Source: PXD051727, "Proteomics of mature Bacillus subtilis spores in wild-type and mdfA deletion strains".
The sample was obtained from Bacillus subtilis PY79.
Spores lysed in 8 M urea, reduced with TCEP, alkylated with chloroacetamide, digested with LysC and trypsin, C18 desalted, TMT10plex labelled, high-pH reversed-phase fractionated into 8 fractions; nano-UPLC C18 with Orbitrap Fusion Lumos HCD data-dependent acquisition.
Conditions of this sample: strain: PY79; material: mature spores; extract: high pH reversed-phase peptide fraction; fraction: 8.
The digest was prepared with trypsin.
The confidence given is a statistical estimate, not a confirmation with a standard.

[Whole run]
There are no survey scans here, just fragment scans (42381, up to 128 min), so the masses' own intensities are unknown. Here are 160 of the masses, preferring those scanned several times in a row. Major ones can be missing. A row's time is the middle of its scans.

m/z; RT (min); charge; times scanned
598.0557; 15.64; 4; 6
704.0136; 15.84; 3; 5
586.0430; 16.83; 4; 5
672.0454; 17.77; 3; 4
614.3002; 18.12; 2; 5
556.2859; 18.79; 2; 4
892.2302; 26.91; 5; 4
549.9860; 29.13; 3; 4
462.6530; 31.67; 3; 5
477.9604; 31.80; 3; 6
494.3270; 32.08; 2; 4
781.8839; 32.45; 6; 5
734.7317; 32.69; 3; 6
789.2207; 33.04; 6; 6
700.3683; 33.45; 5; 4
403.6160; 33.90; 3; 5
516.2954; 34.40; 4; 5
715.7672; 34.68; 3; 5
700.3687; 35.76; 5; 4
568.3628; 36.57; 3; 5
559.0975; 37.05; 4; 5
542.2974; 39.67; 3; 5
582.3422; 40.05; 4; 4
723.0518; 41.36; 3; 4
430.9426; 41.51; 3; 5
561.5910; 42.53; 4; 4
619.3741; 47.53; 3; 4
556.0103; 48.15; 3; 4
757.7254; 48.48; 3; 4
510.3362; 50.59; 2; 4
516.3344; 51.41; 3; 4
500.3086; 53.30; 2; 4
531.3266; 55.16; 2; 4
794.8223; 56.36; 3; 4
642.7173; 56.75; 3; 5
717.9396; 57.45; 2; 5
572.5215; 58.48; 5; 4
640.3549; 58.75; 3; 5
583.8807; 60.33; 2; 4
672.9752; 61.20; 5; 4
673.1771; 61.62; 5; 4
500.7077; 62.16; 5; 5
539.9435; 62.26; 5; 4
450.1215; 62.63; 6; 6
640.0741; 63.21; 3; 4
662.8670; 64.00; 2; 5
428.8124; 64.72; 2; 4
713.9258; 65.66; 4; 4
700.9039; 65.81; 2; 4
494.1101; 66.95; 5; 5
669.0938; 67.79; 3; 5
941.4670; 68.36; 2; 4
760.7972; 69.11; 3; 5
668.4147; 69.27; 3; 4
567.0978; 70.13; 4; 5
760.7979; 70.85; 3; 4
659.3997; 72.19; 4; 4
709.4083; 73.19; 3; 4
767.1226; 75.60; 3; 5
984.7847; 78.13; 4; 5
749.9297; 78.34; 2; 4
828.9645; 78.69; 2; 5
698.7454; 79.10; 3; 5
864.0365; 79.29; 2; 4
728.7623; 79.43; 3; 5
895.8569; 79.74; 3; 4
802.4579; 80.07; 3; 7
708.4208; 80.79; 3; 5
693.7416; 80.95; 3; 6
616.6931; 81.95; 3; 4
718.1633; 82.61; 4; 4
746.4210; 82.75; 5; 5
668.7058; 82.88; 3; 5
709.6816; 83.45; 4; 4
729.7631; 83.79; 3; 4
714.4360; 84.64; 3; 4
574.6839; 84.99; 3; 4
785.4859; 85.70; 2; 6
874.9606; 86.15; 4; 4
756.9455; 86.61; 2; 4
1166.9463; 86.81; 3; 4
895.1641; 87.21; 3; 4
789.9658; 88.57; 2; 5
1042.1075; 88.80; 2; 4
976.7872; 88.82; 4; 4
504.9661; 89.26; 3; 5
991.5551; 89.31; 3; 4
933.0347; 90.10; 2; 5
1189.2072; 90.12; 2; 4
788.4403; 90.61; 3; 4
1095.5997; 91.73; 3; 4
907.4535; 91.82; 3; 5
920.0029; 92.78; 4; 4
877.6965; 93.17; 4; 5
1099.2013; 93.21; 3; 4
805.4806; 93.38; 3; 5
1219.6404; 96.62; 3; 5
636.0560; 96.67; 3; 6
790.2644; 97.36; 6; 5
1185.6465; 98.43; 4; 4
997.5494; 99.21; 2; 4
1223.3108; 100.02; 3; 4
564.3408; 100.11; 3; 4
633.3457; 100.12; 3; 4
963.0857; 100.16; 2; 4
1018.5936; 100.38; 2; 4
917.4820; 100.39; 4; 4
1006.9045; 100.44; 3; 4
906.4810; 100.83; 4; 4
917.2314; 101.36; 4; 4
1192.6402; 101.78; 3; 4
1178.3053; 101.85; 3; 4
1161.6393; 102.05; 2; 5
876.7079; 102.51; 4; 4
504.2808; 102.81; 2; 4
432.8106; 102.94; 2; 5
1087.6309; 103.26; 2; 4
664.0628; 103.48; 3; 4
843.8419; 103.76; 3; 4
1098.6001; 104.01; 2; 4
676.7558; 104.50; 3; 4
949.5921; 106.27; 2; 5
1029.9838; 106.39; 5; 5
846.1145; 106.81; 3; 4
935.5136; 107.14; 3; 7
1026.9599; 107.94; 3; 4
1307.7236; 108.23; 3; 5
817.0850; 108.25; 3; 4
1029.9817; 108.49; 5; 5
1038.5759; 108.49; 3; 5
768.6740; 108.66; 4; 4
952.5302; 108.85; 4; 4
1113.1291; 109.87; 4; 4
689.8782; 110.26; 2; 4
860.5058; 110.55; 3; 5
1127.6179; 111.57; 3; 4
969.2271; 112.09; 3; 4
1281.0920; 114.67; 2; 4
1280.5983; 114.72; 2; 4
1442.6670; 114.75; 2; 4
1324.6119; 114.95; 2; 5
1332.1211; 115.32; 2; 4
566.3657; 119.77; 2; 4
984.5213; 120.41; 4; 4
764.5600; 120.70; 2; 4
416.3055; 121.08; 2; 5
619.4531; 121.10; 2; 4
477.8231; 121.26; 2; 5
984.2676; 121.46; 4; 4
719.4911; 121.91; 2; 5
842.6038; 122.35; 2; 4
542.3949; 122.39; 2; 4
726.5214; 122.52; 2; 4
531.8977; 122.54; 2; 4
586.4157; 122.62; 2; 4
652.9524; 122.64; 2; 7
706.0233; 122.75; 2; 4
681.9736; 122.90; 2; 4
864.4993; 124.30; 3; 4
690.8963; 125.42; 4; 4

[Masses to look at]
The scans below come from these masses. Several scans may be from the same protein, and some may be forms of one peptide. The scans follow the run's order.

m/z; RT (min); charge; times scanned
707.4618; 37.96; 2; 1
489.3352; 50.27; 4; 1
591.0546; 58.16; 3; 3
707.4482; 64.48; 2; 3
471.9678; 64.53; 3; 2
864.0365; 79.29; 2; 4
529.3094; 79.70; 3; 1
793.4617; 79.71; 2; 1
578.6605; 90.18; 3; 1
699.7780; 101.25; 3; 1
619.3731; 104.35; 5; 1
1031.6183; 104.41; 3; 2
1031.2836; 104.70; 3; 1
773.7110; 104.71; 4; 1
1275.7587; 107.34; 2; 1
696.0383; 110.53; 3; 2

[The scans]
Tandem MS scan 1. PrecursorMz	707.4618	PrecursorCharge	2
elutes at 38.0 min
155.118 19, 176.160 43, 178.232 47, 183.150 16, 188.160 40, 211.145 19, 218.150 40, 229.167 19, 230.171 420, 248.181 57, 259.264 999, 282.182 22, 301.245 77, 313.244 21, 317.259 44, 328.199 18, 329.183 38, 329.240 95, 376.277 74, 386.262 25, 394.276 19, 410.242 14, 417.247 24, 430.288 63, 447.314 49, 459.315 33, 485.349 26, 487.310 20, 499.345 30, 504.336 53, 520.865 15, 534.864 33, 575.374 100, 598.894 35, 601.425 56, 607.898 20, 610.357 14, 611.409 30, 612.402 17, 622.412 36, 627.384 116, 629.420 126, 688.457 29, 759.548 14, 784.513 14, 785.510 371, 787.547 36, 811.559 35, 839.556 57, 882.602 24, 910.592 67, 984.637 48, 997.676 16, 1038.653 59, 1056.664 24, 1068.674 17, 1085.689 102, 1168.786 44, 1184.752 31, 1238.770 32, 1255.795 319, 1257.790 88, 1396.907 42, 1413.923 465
Ion assignments: 230.171 is cleaved tag, 329.240 is b1, 301.245 is a1, 376.277 is y1, 430.288 is y2-NH3, 447.314 is y2, 499.345 is b3, 386.262 is b2, 1068.674 is y8-NH3
Rank 1: (tmt)-VGLLQARAK(tmt), unlikely
Protein: Probable 6-phospho-beta-glucosidase (licH, P46320), if the peptide is right

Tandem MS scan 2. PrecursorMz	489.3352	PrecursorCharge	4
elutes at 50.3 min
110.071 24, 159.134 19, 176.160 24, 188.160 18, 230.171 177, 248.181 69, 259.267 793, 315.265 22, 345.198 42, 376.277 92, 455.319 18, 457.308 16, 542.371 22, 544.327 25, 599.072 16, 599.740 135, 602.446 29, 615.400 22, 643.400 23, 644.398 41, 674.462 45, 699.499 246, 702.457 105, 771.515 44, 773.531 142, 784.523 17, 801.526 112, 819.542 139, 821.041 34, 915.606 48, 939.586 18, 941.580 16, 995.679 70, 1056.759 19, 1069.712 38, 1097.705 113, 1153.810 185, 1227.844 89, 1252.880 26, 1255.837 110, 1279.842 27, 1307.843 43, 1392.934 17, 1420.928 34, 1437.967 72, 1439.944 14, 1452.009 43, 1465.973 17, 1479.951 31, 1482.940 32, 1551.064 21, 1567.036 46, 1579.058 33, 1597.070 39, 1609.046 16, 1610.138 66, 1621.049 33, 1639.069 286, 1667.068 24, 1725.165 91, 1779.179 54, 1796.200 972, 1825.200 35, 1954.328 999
Ion assignments: 1954.328 is parent, 699.499 is y4, 1153.810 is y6, 230.171 is cleaved tag, 773.531 is a3, 801.526 is b3, 1255.837 is b5, 702.457 is b2, 376.277 is y1, 1227.844 is a5, 1610.138 is y8, 674.462 is a2, 345.198 is b1, 1579.058 is b8, 602.446 is y3, 1252.880 is y7, 1551.064 is a8, 1056.759 is y5, 1465.973 is b7
Rank 1: (tmt)-DK(tmt)VPK(tmt)PLLK(tmt), confident
Protein: Uncharacterized protein YdcI (ydcI, O31489)

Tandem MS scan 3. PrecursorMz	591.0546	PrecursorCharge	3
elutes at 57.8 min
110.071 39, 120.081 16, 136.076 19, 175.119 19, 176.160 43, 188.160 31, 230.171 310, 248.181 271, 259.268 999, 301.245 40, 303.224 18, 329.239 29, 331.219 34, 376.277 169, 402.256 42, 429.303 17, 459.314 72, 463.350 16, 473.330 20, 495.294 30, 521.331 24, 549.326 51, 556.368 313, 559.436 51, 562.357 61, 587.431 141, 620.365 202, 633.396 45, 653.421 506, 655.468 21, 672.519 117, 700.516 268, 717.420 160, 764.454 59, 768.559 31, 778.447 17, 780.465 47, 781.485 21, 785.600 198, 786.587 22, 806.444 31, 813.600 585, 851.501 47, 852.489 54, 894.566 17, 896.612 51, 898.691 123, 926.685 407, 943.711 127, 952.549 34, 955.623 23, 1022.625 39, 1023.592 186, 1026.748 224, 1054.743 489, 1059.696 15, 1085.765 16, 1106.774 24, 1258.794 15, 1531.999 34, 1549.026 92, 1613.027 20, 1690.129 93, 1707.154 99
Ion assignments: 813.600 is b3, 653.421 is y4-CH4SO, 1054.743 is b5, 926.685 is b4, 556.368 is y3-CH4SO, 230.171 is cleaved tag, 700.516 is b2, 1026.748 is a5, 620.365 is y3, 785.600 is a3, 376.277 is y1, 717.420 is y4, 587.431 is b1, 898.691 is a4, 672.519 is a2, 459.314 is y2-CH4SO, 559.436 is a1, 781.485 is y5-CH4SO, 894.566 is y6-CH4SO
Rank 1: (tmt)-K(tmt)LLLQPPM(ox)K(tmt), confident
Protein: Uncharacterized protein YdcI (ydcI, O31489)

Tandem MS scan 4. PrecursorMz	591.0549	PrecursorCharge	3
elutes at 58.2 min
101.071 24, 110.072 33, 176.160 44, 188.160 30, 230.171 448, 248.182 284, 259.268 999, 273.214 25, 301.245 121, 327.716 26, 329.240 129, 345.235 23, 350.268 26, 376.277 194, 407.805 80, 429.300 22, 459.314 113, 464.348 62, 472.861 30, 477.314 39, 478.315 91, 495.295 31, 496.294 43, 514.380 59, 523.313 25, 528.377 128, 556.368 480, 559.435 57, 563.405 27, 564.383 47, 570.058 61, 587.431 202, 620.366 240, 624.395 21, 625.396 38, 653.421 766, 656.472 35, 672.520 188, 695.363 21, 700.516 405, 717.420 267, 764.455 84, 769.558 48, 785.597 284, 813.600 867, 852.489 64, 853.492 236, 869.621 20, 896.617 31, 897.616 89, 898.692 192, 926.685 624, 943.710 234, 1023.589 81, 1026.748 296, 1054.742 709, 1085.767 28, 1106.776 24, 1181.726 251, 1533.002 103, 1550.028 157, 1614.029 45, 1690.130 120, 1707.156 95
Same precursor as scan 3 and at about the same time. Shared peaks include that scan's b1, b2, b3, b4, b5, y1, y3 and y4.
Ion assignments: 813.600 is b3, 653.421 is y4-CH4SO, 1054.742 is b5, 926.685 is b4, 556.368 is y3-CH4SO, 230.171 is cleaved tag, 700.516 is b2, 1026.748 is a5, 717.420 is y4, 620.366 is y3, 587.431 is b1, 376.277 is y1, 898.692 is a4, 672.520 is a2, 459.314 is y2-CH4SO, 559.435 is a1, 523.313 is y2, 101.071 is imm. Q
Rank 1: (tmt)-K(tmt)LLLQPPM(ox)K(tmt), confident
Protein: Uncharacterized protein YdcI (ydcI, O31489)

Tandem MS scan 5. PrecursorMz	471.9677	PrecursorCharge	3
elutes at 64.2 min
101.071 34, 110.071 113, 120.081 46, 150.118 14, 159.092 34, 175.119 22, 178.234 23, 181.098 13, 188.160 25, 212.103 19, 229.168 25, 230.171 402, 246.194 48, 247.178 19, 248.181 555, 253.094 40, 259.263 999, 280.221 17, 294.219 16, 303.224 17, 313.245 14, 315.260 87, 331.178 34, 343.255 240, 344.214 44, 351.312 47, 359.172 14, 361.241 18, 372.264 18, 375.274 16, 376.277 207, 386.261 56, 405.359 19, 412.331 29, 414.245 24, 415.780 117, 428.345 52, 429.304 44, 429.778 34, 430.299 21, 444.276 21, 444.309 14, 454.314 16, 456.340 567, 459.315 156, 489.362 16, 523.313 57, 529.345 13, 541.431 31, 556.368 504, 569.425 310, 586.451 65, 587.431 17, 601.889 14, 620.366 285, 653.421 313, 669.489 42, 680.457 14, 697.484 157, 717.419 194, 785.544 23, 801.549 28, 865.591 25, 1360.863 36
Against scan 3, the neutral mass is about 357.26 Da lighter. Recurring here: that scan's y1, y3 and y4. Shifted by that mass: scan 3's b2 to 343.255 (b1 here), b3 to 456.340 (b2 here), b4 to 569.425 (b3 here), b5 to 697.484 (b4 here).
Ion assignments: 456.340 is b2, 556.368 is y3-CH4SO, 230.171 is cleaved tag, 653.421 is y4-CH4SO, 569.425 is b3, 620.366 is y3, 343.255 is b1, 376.277 is y1, 717.419 is y4, 697.484 is b4, 459.315 is y2-CH4SO, 315.260 is a1, 523.313 is y2, 428.345 is a2, 669.489 is a4, 101.071 is imm. Q, 541.431 is a3, 680.457 is b4-NH3
Rank 1: (tmt)-LLLQPPM(ox)K(tmt), confident
Protein: Uncharacterized protein YdcI (ydcI, O31489)

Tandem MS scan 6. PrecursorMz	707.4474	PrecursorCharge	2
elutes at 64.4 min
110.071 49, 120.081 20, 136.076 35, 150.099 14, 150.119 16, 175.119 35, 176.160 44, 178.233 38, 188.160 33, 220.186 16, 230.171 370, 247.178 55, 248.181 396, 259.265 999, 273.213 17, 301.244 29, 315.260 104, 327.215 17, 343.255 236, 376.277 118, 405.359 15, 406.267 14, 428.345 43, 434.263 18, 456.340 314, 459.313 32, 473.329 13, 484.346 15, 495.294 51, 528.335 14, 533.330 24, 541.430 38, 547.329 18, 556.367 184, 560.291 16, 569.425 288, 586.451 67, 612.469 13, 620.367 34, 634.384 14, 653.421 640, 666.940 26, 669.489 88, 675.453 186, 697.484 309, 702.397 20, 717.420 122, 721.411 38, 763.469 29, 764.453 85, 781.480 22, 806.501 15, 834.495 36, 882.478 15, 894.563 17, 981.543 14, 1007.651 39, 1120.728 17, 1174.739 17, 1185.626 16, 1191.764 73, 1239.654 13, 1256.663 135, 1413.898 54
Same neutral mass as scan 5, at another charge and at about the same time. Shared peaks include scan 5's b1, b2, b3, b4, y1, y3 and y4.
Ion assignments: 653.421 is y4-CH4SO, 230.171 is cleaved tag, 456.340 is b2, 697.484 is b4, 569.425 is b3, 343.255 is b1, 675.453 is parent-CH4SO 2+, 556.367 is y3-CH4SO, 717.420 is y4, 376.277 is y1, 315.260 is a1, 669.489 is a4, 1413.898 is parent, 428.345 is a2, 1007.651 is y7-CH4SO, 541.430 is a3, 620.367 is y3, 459.313 is y2-CH4SO, 781.480 is y5-CH4SO, 894.563 is y6-CH4SO
Rank 1: (tmt)-LLLQPPM(ox)K(tmt), confident
Protein: Uncharacterized protein YdcI (ydcI, O31489)
Probably mixed in: (tmt)-GFVTSLYGSVR, 2+, precursor 707.90. Ions: 175.119 is y1, 434.263 is b2, 533.330 is b3, 721.411 is b5, 834.495 is b6, 981.543 is y9

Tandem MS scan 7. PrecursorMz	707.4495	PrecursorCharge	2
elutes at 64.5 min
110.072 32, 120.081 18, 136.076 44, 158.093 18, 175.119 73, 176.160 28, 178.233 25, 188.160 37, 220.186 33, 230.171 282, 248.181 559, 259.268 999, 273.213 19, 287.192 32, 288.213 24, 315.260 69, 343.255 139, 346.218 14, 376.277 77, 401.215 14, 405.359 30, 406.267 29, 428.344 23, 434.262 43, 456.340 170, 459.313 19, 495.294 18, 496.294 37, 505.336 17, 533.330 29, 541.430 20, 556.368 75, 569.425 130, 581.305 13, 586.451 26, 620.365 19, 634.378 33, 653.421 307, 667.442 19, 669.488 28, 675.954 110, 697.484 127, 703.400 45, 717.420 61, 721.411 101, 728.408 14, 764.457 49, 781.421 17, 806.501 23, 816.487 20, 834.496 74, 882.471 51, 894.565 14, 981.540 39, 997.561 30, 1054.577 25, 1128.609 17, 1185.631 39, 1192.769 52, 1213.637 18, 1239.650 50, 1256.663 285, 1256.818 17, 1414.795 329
The same neutral mass as scan 5, at another charge and at about the same time. Shared peaks include scan 5's b1, b2, b3, b4, y1, y3 and y4.
Ion assignments: 653.421 is y4-CH4SO, 230.171 is cleaved tag, 456.340 is b2, 343.255 is b1, 569.425 is b3, 697.484 is b4, 376.277 is y1, 556.368 is y3-CH4SO, 315.260 is a1, 717.420 is y4, 669.488 is a4, 428.344 is a2, 541.430 is a3, 620.365 is y3, 459.313 is y2-CH4SO, 894.565 is y6-CH4SO
Rank 1: (tmt)-LLLQPPM(ox)K(tmt), confident
Protein: Uncharacterized protein YdcI (ydcI, O31489)
Probably mixed in: (tmt)-GFVTSLYGSVR, 2+, precursor 707.90. Ions: 175.119 is y1, 434.262 is b2, 533.330 is b3, 581.305 is y5, 634.378 is b4, 721.411 is b5, 781.421 is y7, 834.496 is b6, 882.471 is y8, 981.540 is y9, 997.561 is b7, 1054.577 is b8, 1128.609 is y10

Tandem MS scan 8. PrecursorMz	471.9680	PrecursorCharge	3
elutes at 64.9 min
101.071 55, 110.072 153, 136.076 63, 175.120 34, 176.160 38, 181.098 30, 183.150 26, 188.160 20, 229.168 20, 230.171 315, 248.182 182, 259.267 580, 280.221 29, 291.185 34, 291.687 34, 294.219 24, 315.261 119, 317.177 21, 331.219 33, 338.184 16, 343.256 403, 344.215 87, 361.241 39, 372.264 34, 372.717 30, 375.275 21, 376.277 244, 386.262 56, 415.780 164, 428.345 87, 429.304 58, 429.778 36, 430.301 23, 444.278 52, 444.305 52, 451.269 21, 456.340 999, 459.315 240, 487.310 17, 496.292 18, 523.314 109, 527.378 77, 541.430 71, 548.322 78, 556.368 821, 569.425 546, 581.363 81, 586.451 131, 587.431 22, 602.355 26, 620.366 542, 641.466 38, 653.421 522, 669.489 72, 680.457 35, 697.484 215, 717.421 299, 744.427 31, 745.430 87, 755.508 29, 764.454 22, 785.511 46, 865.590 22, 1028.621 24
Same precursor as scan 5. Shared peaks include scan 5's b1, b2, b3, b4, y1, y2, y3 and y4.
Ion assignments: 456.340 is b2, 556.368 is y3-CH4SO, 569.425 is b3, 620.366 is y3, 653.421 is y4-CH4SO, 343.256 is b1, 230.171 is cleaved tag, 717.421 is y4, 376.277 is y1, 459.315 is y2-CH4SO, 697.484 is b4, 315.261 is a1, 523.314 is y2, 428.345 is a2, 669.489 is a4, 541.430 is a3, 101.071 is imm. Q, 680.457 is b4-NH3, 602.355 is y3-H2O
Rank 1: (tmt)-LLLQPPM(ox)K(tmt), confident
Protein: Uncharacterized protein YdcI (ydcI, O31489)
Probably mixed in: (tmt)-TLHYIIGHGIPLYR, 4+, precursor 471.28. Ions: 175.120 is y1, 338.184 is y2, 444.305 is b2, 451.269 is y3, 548.322 is y4, 581.363 is b3, 744.427 is b4

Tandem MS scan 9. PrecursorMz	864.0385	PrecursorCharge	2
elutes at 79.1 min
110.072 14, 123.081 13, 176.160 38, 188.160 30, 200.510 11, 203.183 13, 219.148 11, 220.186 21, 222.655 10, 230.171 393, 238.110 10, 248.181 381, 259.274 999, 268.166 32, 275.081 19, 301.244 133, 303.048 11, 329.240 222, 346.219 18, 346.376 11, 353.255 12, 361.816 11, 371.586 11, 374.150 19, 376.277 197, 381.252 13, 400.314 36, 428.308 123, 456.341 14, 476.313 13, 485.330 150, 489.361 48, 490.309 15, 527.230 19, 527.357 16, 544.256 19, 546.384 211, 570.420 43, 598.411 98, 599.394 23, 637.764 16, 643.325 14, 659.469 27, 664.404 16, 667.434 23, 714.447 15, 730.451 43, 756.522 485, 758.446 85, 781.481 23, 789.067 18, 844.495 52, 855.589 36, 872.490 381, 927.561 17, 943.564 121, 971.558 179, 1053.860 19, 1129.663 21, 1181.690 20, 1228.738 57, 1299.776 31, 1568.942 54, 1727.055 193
Ion assignments: 756.522 is y5, 230.171 is cleaved tag, 872.490 is b6, 329.240 is b1, 546.384 is y3, 376.277 is y1, 971.558 is b7, 485.330 is b3, 301.244 is a1, 428.308 is b2, 943.564 is a7, 598.411 is b4, 758.446 is b5, 844.495 is a6, 489.361 is y2, 730.451 is a5, 570.420 is a4, 400.314 is a2, 855.589 is y6, 268.166 is int(PIG), 1299.776 is y10, 659.469 is y4, 1129.663 is y8, 1181.690 is b9, 275.081 is int(C(cam)N), 374.150 is int(C(cam)NV), 381.252 is int(PIGI)
Rank 1: (tmt)-VVGLC(cam)NVPIGIK(tmt), confident
Protein: Probable 6-phospho-beta-glucosidase (licH, P46320)

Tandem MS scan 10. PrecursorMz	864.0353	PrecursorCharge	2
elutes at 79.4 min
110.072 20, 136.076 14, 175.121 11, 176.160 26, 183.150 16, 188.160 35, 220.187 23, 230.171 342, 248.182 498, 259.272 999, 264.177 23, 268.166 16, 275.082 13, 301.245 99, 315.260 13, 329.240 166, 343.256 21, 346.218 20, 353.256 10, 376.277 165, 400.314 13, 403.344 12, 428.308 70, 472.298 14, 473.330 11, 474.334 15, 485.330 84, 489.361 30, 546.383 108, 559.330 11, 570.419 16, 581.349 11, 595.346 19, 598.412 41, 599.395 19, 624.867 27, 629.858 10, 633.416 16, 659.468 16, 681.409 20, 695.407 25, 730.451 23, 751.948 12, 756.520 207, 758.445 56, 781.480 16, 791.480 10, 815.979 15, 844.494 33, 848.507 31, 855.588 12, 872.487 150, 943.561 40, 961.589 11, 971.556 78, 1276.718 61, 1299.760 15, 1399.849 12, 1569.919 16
The same precursor as scan 9 and at about the same time. Shared peaks include that scan's b7, y1, y2, y3, y4, y5, y6 and y10.
Ion assignments: 230.171 is cleaved tag, 756.520 is y5, 329.240 is b1, 376.277 is y1, 872.487 is b6, 546.383 is y3, 301.245 is a1, 485.330 is b3, 971.556 is b7, 428.308 is b2, 758.445 is b5, 598.412 is b4, 943.561 is a7, 844.494 is a6, 489.361 is y2, 730.451 is a5, 268.166 is int(PIG), 659.468 is y4, 570.419 is a4, 1299.760 is y10, 400.314 is a2, 855.588 is y6
Rank 1: (tmt)-VVGLC(cam)NVPIGIK(tmt), confident
Protein: Probable 6-phospho-beta-glucosidase (licH, P46320)

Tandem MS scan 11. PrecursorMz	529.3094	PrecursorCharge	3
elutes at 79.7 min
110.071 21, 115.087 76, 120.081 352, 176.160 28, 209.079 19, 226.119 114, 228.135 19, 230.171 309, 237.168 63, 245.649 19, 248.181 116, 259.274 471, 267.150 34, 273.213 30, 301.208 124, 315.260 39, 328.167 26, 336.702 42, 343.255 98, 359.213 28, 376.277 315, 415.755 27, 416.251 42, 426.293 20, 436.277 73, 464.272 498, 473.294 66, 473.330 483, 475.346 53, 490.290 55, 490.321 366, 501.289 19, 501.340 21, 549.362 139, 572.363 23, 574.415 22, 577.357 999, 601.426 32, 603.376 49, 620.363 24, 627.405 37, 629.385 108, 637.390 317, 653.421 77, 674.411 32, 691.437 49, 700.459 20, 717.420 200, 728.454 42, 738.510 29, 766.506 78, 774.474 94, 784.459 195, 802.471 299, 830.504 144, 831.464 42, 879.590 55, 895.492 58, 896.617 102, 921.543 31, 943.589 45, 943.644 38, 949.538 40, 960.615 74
Ion assignments: 577.357 is b3, 464.272 is b2, 490.321 is y2, 120.081 is imm. F, 637.390 is y3, 376.277 is y1, 230.171 is cleaved tag, 802.471 is b5, 784.459 is y4, 549.362 is a3, 301.208 is b1, 226.119 is int(PQ), 774.474 is a5, 436.277 is a2, 473.294 is y2-NH3, 895.492 is y5-NH3, 949.538 is b6, 674.411 is b4, 921.543 is a6, 273.213 is a1, 620.363 is y3-NH3
Rank 1: (tmt)-AYLPQFFNK(tmt), confident
Protein: Probable 6-phospho-beta-glucosidase (licH, P46320)

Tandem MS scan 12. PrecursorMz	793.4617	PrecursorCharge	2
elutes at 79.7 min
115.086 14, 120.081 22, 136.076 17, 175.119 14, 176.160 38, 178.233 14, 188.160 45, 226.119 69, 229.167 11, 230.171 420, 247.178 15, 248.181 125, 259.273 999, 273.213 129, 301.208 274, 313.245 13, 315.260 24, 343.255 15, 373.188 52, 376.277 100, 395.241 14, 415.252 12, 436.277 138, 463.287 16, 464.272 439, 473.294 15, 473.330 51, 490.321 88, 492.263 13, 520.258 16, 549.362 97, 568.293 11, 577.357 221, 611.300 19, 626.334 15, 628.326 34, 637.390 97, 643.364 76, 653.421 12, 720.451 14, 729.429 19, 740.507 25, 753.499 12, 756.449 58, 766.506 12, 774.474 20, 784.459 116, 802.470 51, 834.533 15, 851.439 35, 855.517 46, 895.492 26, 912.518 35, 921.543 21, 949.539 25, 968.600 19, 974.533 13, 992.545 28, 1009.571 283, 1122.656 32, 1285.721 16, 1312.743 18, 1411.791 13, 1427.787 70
Same neutral mass as scan 11, in a different charge state and at about the same time. The peaks in common include scan 11's b2, b3, b5, b6, y1, y2, y3 and y4.
Ion assignments: 464.272 is b2, 230.171 is cleaved tag, 1009.571 is y6, 301.208 is b1, 577.357 is b3, 436.277 is a2, 273.213 is a1, 784.459 is y4, 376.277 is y1, 637.390 is y3, 549.362 is a3, 490.321 is y2, 643.364 is y8 2+, 226.119 is int(PQ), 373.188 is int(PQF), 802.470 is b5, 912.518 is y5, 1122.656 is y7, 992.545 is y6-NH3, 895.492 is y5-NH3, 949.539 is b6, 120.081 is imm. F, 921.543 is a6, 774.474 is a5, 136.076 is imm. Y, 1285.721 is y8, 520.258 is int(PQFF), 473.294 is y2-NH3
Rank 1: (tmt)-AYLPQFFNK(tmt), confident
Protein: Probable 6-phospho-beta-glucosidase (licH, P46320)
Probably mixed in: (tmt)-ANLDLVLVAANAK(tmt)PPVC(cam)R, 3+, precursor 793.80. Ions: 175.119 is y1, 415.252 is b2, 628.326 is y5, 756.449 is b5, 855.517 is b6, 968.600 is b7, 1312.743 is y10

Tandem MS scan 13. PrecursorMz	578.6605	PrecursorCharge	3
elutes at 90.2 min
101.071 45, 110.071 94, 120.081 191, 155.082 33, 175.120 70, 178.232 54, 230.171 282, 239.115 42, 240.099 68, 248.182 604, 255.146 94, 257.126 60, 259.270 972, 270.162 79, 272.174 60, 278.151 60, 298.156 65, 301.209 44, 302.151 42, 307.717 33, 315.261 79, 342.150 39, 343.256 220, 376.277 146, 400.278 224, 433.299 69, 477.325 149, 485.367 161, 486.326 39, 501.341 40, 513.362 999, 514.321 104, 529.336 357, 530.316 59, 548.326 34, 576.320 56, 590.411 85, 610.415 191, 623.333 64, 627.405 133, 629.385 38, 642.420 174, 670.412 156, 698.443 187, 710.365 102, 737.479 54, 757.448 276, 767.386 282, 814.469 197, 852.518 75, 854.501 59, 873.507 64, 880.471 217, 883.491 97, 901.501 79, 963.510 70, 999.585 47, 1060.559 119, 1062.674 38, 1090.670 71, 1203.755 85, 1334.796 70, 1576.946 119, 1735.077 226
Ion assignments: 513.362 is b3, 767.386 is y7, 230.171 is cleaved tag, 400.278 is b2, 343.256 is b1, 880.471 is y8, 120.081 is imm. F, 610.415 is b4, 485.367 is a3, 1060.559 is y10-CH4SO, 710.365 is y6, 255.146 is y2-NH3, 315.261 is a1, 175.120 is y1, 963.510 is y9-CH4SO, 623.333 is y5, 272.174 is y2, 854.501 is b6, 342.150 is int(PPM(ox))
Rank 1: (tmt)-IGLPPM(ox)IGSGFFPR, confident
Protein: Uncharacterized HTH-type transcriptional regulator YwbI (ywbI, P39592)

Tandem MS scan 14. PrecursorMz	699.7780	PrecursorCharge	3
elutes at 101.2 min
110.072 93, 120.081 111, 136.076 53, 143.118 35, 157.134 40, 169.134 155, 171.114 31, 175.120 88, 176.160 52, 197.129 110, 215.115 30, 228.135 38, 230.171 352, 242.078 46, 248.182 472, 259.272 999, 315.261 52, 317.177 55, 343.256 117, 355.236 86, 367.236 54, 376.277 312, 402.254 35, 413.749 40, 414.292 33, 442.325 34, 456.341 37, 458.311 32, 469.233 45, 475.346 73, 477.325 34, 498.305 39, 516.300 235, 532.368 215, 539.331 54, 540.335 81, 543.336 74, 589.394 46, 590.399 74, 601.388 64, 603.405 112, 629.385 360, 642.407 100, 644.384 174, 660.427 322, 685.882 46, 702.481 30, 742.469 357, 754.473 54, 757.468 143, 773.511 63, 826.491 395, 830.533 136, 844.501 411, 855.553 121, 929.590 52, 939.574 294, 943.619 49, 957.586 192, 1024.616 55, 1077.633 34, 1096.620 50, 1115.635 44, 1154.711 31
Ion assignments: 844.501 is b6, 826.491 is b6-H2O, 230.171 is cleaved tag, 660.427 is y5, 376.277 is y1, 939.574 is b7-H2O, 532.368 is y3, 957.586 is b7, 644.384 is b4, 757.468 is b5, 830.533 is y7, 343.256 is b1, 603.405 is y4, 543.336 is b3, 475.346 is y2, 773.511 is y6, 367.236 is int(PVIG), 315.261 is a1, 929.590 is a7, 943.619 is y8, 228.135 is int(GIG), 414.292 is b2
Rank 1: (tmt)-IAETLSIPVIGIGAGVK(tmt) selected as M+1, confident
Protein: 3-methyl-2-oxobutanoate hydroxymethyltransferase (panB, P52996)

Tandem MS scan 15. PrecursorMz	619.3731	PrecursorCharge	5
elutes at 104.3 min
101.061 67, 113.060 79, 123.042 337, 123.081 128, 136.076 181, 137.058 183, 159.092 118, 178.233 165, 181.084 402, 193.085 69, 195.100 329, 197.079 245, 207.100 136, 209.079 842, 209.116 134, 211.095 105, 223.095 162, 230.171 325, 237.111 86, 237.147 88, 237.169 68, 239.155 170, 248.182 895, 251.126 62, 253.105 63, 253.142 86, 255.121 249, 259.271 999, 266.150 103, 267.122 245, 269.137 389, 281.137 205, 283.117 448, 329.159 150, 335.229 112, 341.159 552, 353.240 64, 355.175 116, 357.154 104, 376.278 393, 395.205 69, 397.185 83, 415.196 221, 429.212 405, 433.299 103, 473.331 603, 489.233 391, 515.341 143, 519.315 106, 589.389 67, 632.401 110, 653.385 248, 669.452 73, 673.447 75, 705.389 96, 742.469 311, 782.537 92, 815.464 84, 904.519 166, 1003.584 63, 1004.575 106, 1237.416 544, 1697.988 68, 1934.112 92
Ion assignments: 376.278 is y1, 230.171 is cleaved tag, 742.469 is b6, 653.385 is y4, 136.076 is imm. Y, 515.341 is b3
Rank 1: (tmt)-ALTLGGIPVVSHLGLTPQSVGVLGGYK(tmt) selected as M+1, possible
Protein: 3-methyl-2-oxobutanoate hydroxymethyltransferase (panB, P52996), if the peptide is right

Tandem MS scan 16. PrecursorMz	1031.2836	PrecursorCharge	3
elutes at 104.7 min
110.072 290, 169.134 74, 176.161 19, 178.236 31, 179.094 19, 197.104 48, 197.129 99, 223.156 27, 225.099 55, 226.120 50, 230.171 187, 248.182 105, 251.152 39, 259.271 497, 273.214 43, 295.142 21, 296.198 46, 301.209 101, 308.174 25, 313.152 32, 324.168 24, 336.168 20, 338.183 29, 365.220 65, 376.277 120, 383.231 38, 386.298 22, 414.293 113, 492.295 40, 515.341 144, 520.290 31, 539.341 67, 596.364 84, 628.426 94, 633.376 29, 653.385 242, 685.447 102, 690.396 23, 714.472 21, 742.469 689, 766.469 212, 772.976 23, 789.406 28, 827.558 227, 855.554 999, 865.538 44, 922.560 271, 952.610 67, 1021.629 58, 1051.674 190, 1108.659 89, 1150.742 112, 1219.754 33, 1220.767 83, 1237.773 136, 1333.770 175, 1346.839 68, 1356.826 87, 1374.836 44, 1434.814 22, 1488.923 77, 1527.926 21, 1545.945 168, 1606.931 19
Ion assignments: 855.554 is b7, 742.469 is b6, 110.072 is imm. H, 922.560 is y7, 653.385 is y4, 827.558 is a7, 766.469 is y5, 1051.674 is b9, 230.171 is cleaved tag, 1333.770 is y11, 515.341 is b3, 1237.773 is b11, 376.277 is y1, 414.293 is b2, 1150.742 is b10, 685.447 is b5, 301.209 is b1, 197.129 is int(PV), 628.426 is b4, 1108.659 is y9, 1356.826 is b12-H2O, 596.364 is y3, 169.134 is int(PV-CO), 1346.839 is a12, 952.610 is b8, 539.341 is y2, 1021.629 is y8, 225.099 is int(SH), 226.120 is int(PQ), 197.104 is int(SH-CO), 296.198 is int(PVV), 865.538 is y6, 1374.836 is b12, 273.214 is a1, 251.152 is int(HL), 383.231 is int(PVVS), 313.152 is int(PQS), 520.290 is int(PVVSH), 338.183 is int(SHL), 633.376 is int(PVVSHL), 223.156 is int(HL-CO), 308.174 is int(HLG), 324.168 is int(VSH), 772.976 is b14 2+, 386.298 is a2, 1434.814 is y12, 295.142 is int(PQS-H2O), 714.472 is a6
Rank 1: (tmt)-ALTLGGIPVVSHLGLTPQSVGVLGGYK(tmt), confident
Protein: 3-methyl-2-oxobutanoate hydroxymethyltransferase (panB, P52996)

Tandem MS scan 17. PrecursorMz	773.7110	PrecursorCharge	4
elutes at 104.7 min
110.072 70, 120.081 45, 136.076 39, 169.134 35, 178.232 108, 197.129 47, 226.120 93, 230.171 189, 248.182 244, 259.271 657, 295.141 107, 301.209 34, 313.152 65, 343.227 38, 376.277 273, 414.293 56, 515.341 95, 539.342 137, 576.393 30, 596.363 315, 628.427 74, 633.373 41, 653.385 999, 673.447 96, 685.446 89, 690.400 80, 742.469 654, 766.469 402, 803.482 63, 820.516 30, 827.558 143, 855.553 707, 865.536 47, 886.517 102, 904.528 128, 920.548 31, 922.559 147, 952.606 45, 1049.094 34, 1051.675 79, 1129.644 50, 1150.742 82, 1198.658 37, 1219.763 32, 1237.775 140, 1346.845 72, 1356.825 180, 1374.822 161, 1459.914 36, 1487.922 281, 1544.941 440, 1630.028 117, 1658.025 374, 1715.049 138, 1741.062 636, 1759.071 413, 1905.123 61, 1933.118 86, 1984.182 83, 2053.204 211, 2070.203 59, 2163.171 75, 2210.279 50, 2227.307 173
Same neutral mass as scan 16, in a different charge state and at about the same time. Shared peaks include scan 16's b11, y1, y2, y3, y4, y5, y6 and y7.
Ion assignments: 653.385 is y4, 855.553 is b7, 742.469 is b6, 1741.062 is b16-H2O, 1544.941 is b14, 1759.071 is b16, 766.469 is y5, 1658.025 is b15, 596.363 is y3, 1487.922 is b13, 376.277 is y1, 2053.204 is b19-H2O, 230.171 is cleaved tag, 1356.825 is b12-H2O, 2227.307 is b21, 922.559 is y7, 827.558 is a7, 1237.775 is b11, 539.342 is y2, 1630.028 is a15, 295.141 is int(PQS-H2O), 515.341 is b3, 226.120 is int(PQ), 685.446 is b5, 1984.182 is b18, 1150.742 is b10, 1051.675 is b9, 628.427 is b4, 110.072 is imm. H, 313.152 is int(PQS), 414.293 is b2, 2210.279 is b21-NH3, 197.129 is int(PV), 865.536 is y6, 952.606 is b8, 633.373 is int(PVVSHL), 136.076 is imm. Y, 169.134 is int(PV-CO), 301.209 is b1, 1219.763 is b11-H2O, 820.516 is b15-H2O 2+
Rank 1: (tmt)-ALTLGGIPVVSHLGLTPQSVGVLGGYK(tmt), confident
Protein: 3-methyl-2-oxobutanoate hydroxymethyltransferase (panB, P52996)

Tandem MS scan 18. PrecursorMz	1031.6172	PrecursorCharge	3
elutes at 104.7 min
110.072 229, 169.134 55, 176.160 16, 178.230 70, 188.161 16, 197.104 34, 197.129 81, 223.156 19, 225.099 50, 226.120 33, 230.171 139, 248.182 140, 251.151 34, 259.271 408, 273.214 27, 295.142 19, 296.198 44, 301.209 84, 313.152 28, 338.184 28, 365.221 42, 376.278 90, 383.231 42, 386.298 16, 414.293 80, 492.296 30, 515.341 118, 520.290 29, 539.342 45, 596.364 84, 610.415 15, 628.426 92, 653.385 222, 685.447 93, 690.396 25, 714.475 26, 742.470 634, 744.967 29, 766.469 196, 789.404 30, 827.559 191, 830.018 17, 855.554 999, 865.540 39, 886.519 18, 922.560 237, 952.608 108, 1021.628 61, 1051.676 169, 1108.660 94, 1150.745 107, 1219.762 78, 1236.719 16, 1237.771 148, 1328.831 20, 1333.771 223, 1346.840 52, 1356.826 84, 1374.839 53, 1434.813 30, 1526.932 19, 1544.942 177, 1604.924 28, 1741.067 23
Ion assignments: 855.554 is b7, 742.470 is b6, 922.560 is y7, 110.072 is imm. H, 1333.771 is y11, 653.385 is y4, 766.469 is y5, 827.559 is a7, 1544.942 is b14, 1051.676 is b9, 1237.771 is b11, 230.171 is cleaved tag, 515.341 is b3, 952.608 is b8, 1150.745 is b10, 1108.660 is y9, 685.447 is b5, 628.426 is b4, 376.278 is y1, 1356.826 is b12-H2O, 596.364 is y3, 301.209 is b1, 197.129 is int(PV), 414.293 is b2, 1219.762 is b11-H2O, 1021.628 is y8, 169.134 is int(PV-CO), 1374.839 is b12, 1346.840 is a12, 225.099 is int(SH), 539.342 is y2, 296.198 is int(PVV), 383.231 is int(PVVS), 865.540 is y6, 197.104 is int(SH-CO), 251.151 is int(HL), 226.120 is int(PQ), 1434.813 is y12, 520.290 is int(PVVSH), 1604.924 is y14, 338.184 is int(SHL), 313.152 is int(PQS), 273.214 is a1, 714.475 is a6, 1741.067 is b16-H2O, 223.156 is int(HL-CO), 295.142 is int(PQS-H2O), 1526.932 is b14-H2O, 386.298 is a2, 1236.719 is y10, 610.415 is b4-H2O
Rank 1: (tmt)-ALTLGGIPVVSHLGLTPQSVGVLGGYK(tmt) selected as M+1, confident
Protein: 3-methyl-2-oxobutanoate hydroxymethyltransferase (panB, P52996)

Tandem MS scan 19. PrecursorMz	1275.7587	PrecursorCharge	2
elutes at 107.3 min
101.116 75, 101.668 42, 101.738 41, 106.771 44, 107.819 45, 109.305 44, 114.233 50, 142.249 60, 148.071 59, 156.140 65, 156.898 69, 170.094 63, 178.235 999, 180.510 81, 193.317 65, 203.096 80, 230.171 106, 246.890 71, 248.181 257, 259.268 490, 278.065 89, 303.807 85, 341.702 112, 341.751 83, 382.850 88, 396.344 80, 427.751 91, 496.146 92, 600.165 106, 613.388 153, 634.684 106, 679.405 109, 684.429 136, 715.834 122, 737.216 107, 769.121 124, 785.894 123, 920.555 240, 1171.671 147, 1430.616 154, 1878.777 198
Ion assignments: nothing assigned
Rank 1: not identified

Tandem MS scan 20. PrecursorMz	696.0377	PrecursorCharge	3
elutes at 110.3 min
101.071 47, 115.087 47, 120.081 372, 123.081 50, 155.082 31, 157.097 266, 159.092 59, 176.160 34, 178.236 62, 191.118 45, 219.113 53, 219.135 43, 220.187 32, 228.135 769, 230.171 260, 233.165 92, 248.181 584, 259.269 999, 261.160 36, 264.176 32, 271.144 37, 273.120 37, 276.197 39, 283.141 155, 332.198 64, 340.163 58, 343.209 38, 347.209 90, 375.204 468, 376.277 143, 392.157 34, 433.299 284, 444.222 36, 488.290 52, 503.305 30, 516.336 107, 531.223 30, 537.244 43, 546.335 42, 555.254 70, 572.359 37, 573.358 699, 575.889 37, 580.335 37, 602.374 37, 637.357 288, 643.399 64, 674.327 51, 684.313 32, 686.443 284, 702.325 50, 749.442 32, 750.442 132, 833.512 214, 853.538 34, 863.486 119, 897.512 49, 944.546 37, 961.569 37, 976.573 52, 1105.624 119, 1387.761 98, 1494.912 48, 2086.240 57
Ion assignments: nothing assigned
Rank 1: no confident match

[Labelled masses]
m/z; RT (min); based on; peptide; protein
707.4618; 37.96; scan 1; (tmt)-VGLLQARAK(tmt) (only a guess); licH, if the peptide is right
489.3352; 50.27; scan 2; (tmt)-DK(tmt)VPK(tmt)PLLK(tmt); ydcI
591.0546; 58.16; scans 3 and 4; (tmt)-K(tmt)LLLQPPM(ox)K(tmt); ydcI
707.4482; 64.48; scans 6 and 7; (tmt)-LLLQPPM(ox)K(tmt); ydcI
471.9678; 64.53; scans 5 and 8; (tmt)-LLLQPPM(ox)K(tmt); ydcI
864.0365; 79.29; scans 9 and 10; (tmt)-VVGLC(cam)NVPIGIK(tmt); licH
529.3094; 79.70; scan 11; (tmt)-AYLPQFFNK(tmt); licH
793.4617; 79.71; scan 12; (tmt)-AYLPQFFNK(tmt); licH
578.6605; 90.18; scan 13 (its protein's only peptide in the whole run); (tmt)-IGLPPM(ox)IGSGFFPR; ywbI (rests on one peptide)
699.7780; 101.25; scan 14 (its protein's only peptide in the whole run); (tmt)-IAETLSIPVIGIGAGVK(tmt) selected as M+1; panB (rests on one peptide)
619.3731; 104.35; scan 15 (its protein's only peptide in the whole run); (tmt)-ALTLGGIPVVSHLGLTPQSVGVLGGYK(tmt) selected as M+1 (only a guess); panB, if the peptide is right (rests on one peptide)
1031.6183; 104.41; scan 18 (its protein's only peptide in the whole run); (tmt)-ALTLGGIPVVSHLGLTPQSVGVLGGYK(tmt) selected as M+1; panB (rests on one peptide)
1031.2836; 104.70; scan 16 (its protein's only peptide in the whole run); (tmt)-ALTLGGIPVVSHLGLTPQSVGVLGGYK(tmt); panB (rests on one peptide)
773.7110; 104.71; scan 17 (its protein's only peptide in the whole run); (tmt)-ALTLGGIPVVSHLGLTPQSVGVLGGYK(tmt); panB (rests on one peptide)
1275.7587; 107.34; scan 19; not assigned; -
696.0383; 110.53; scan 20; not assigned; -

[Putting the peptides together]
- Scans 2, 3, 4, 5, 6, 7 and 8: 3 peptides of Uncharacterized protein YdcI (ydcI, O31489). These scans cover residues 311-319 and 629-637 of its 719 residues.
- Scans 9, 10, 11 and 12: 2 peptides of Probable 6-phospho-beta-glucosidase (licH, P46320). These scans cover residues 168-179 and 431-439 of its 442 residues. Scan 1 may belong here too.
- Scans 14, 16, 17 and 18: 2 peptides of 3-methyl-2-oxobutanoate hydroxymethyltransferase (panB, P52996). These scans cover residues 125-151 and 191-207 of its 277 residues. Scan 15 may belong here too.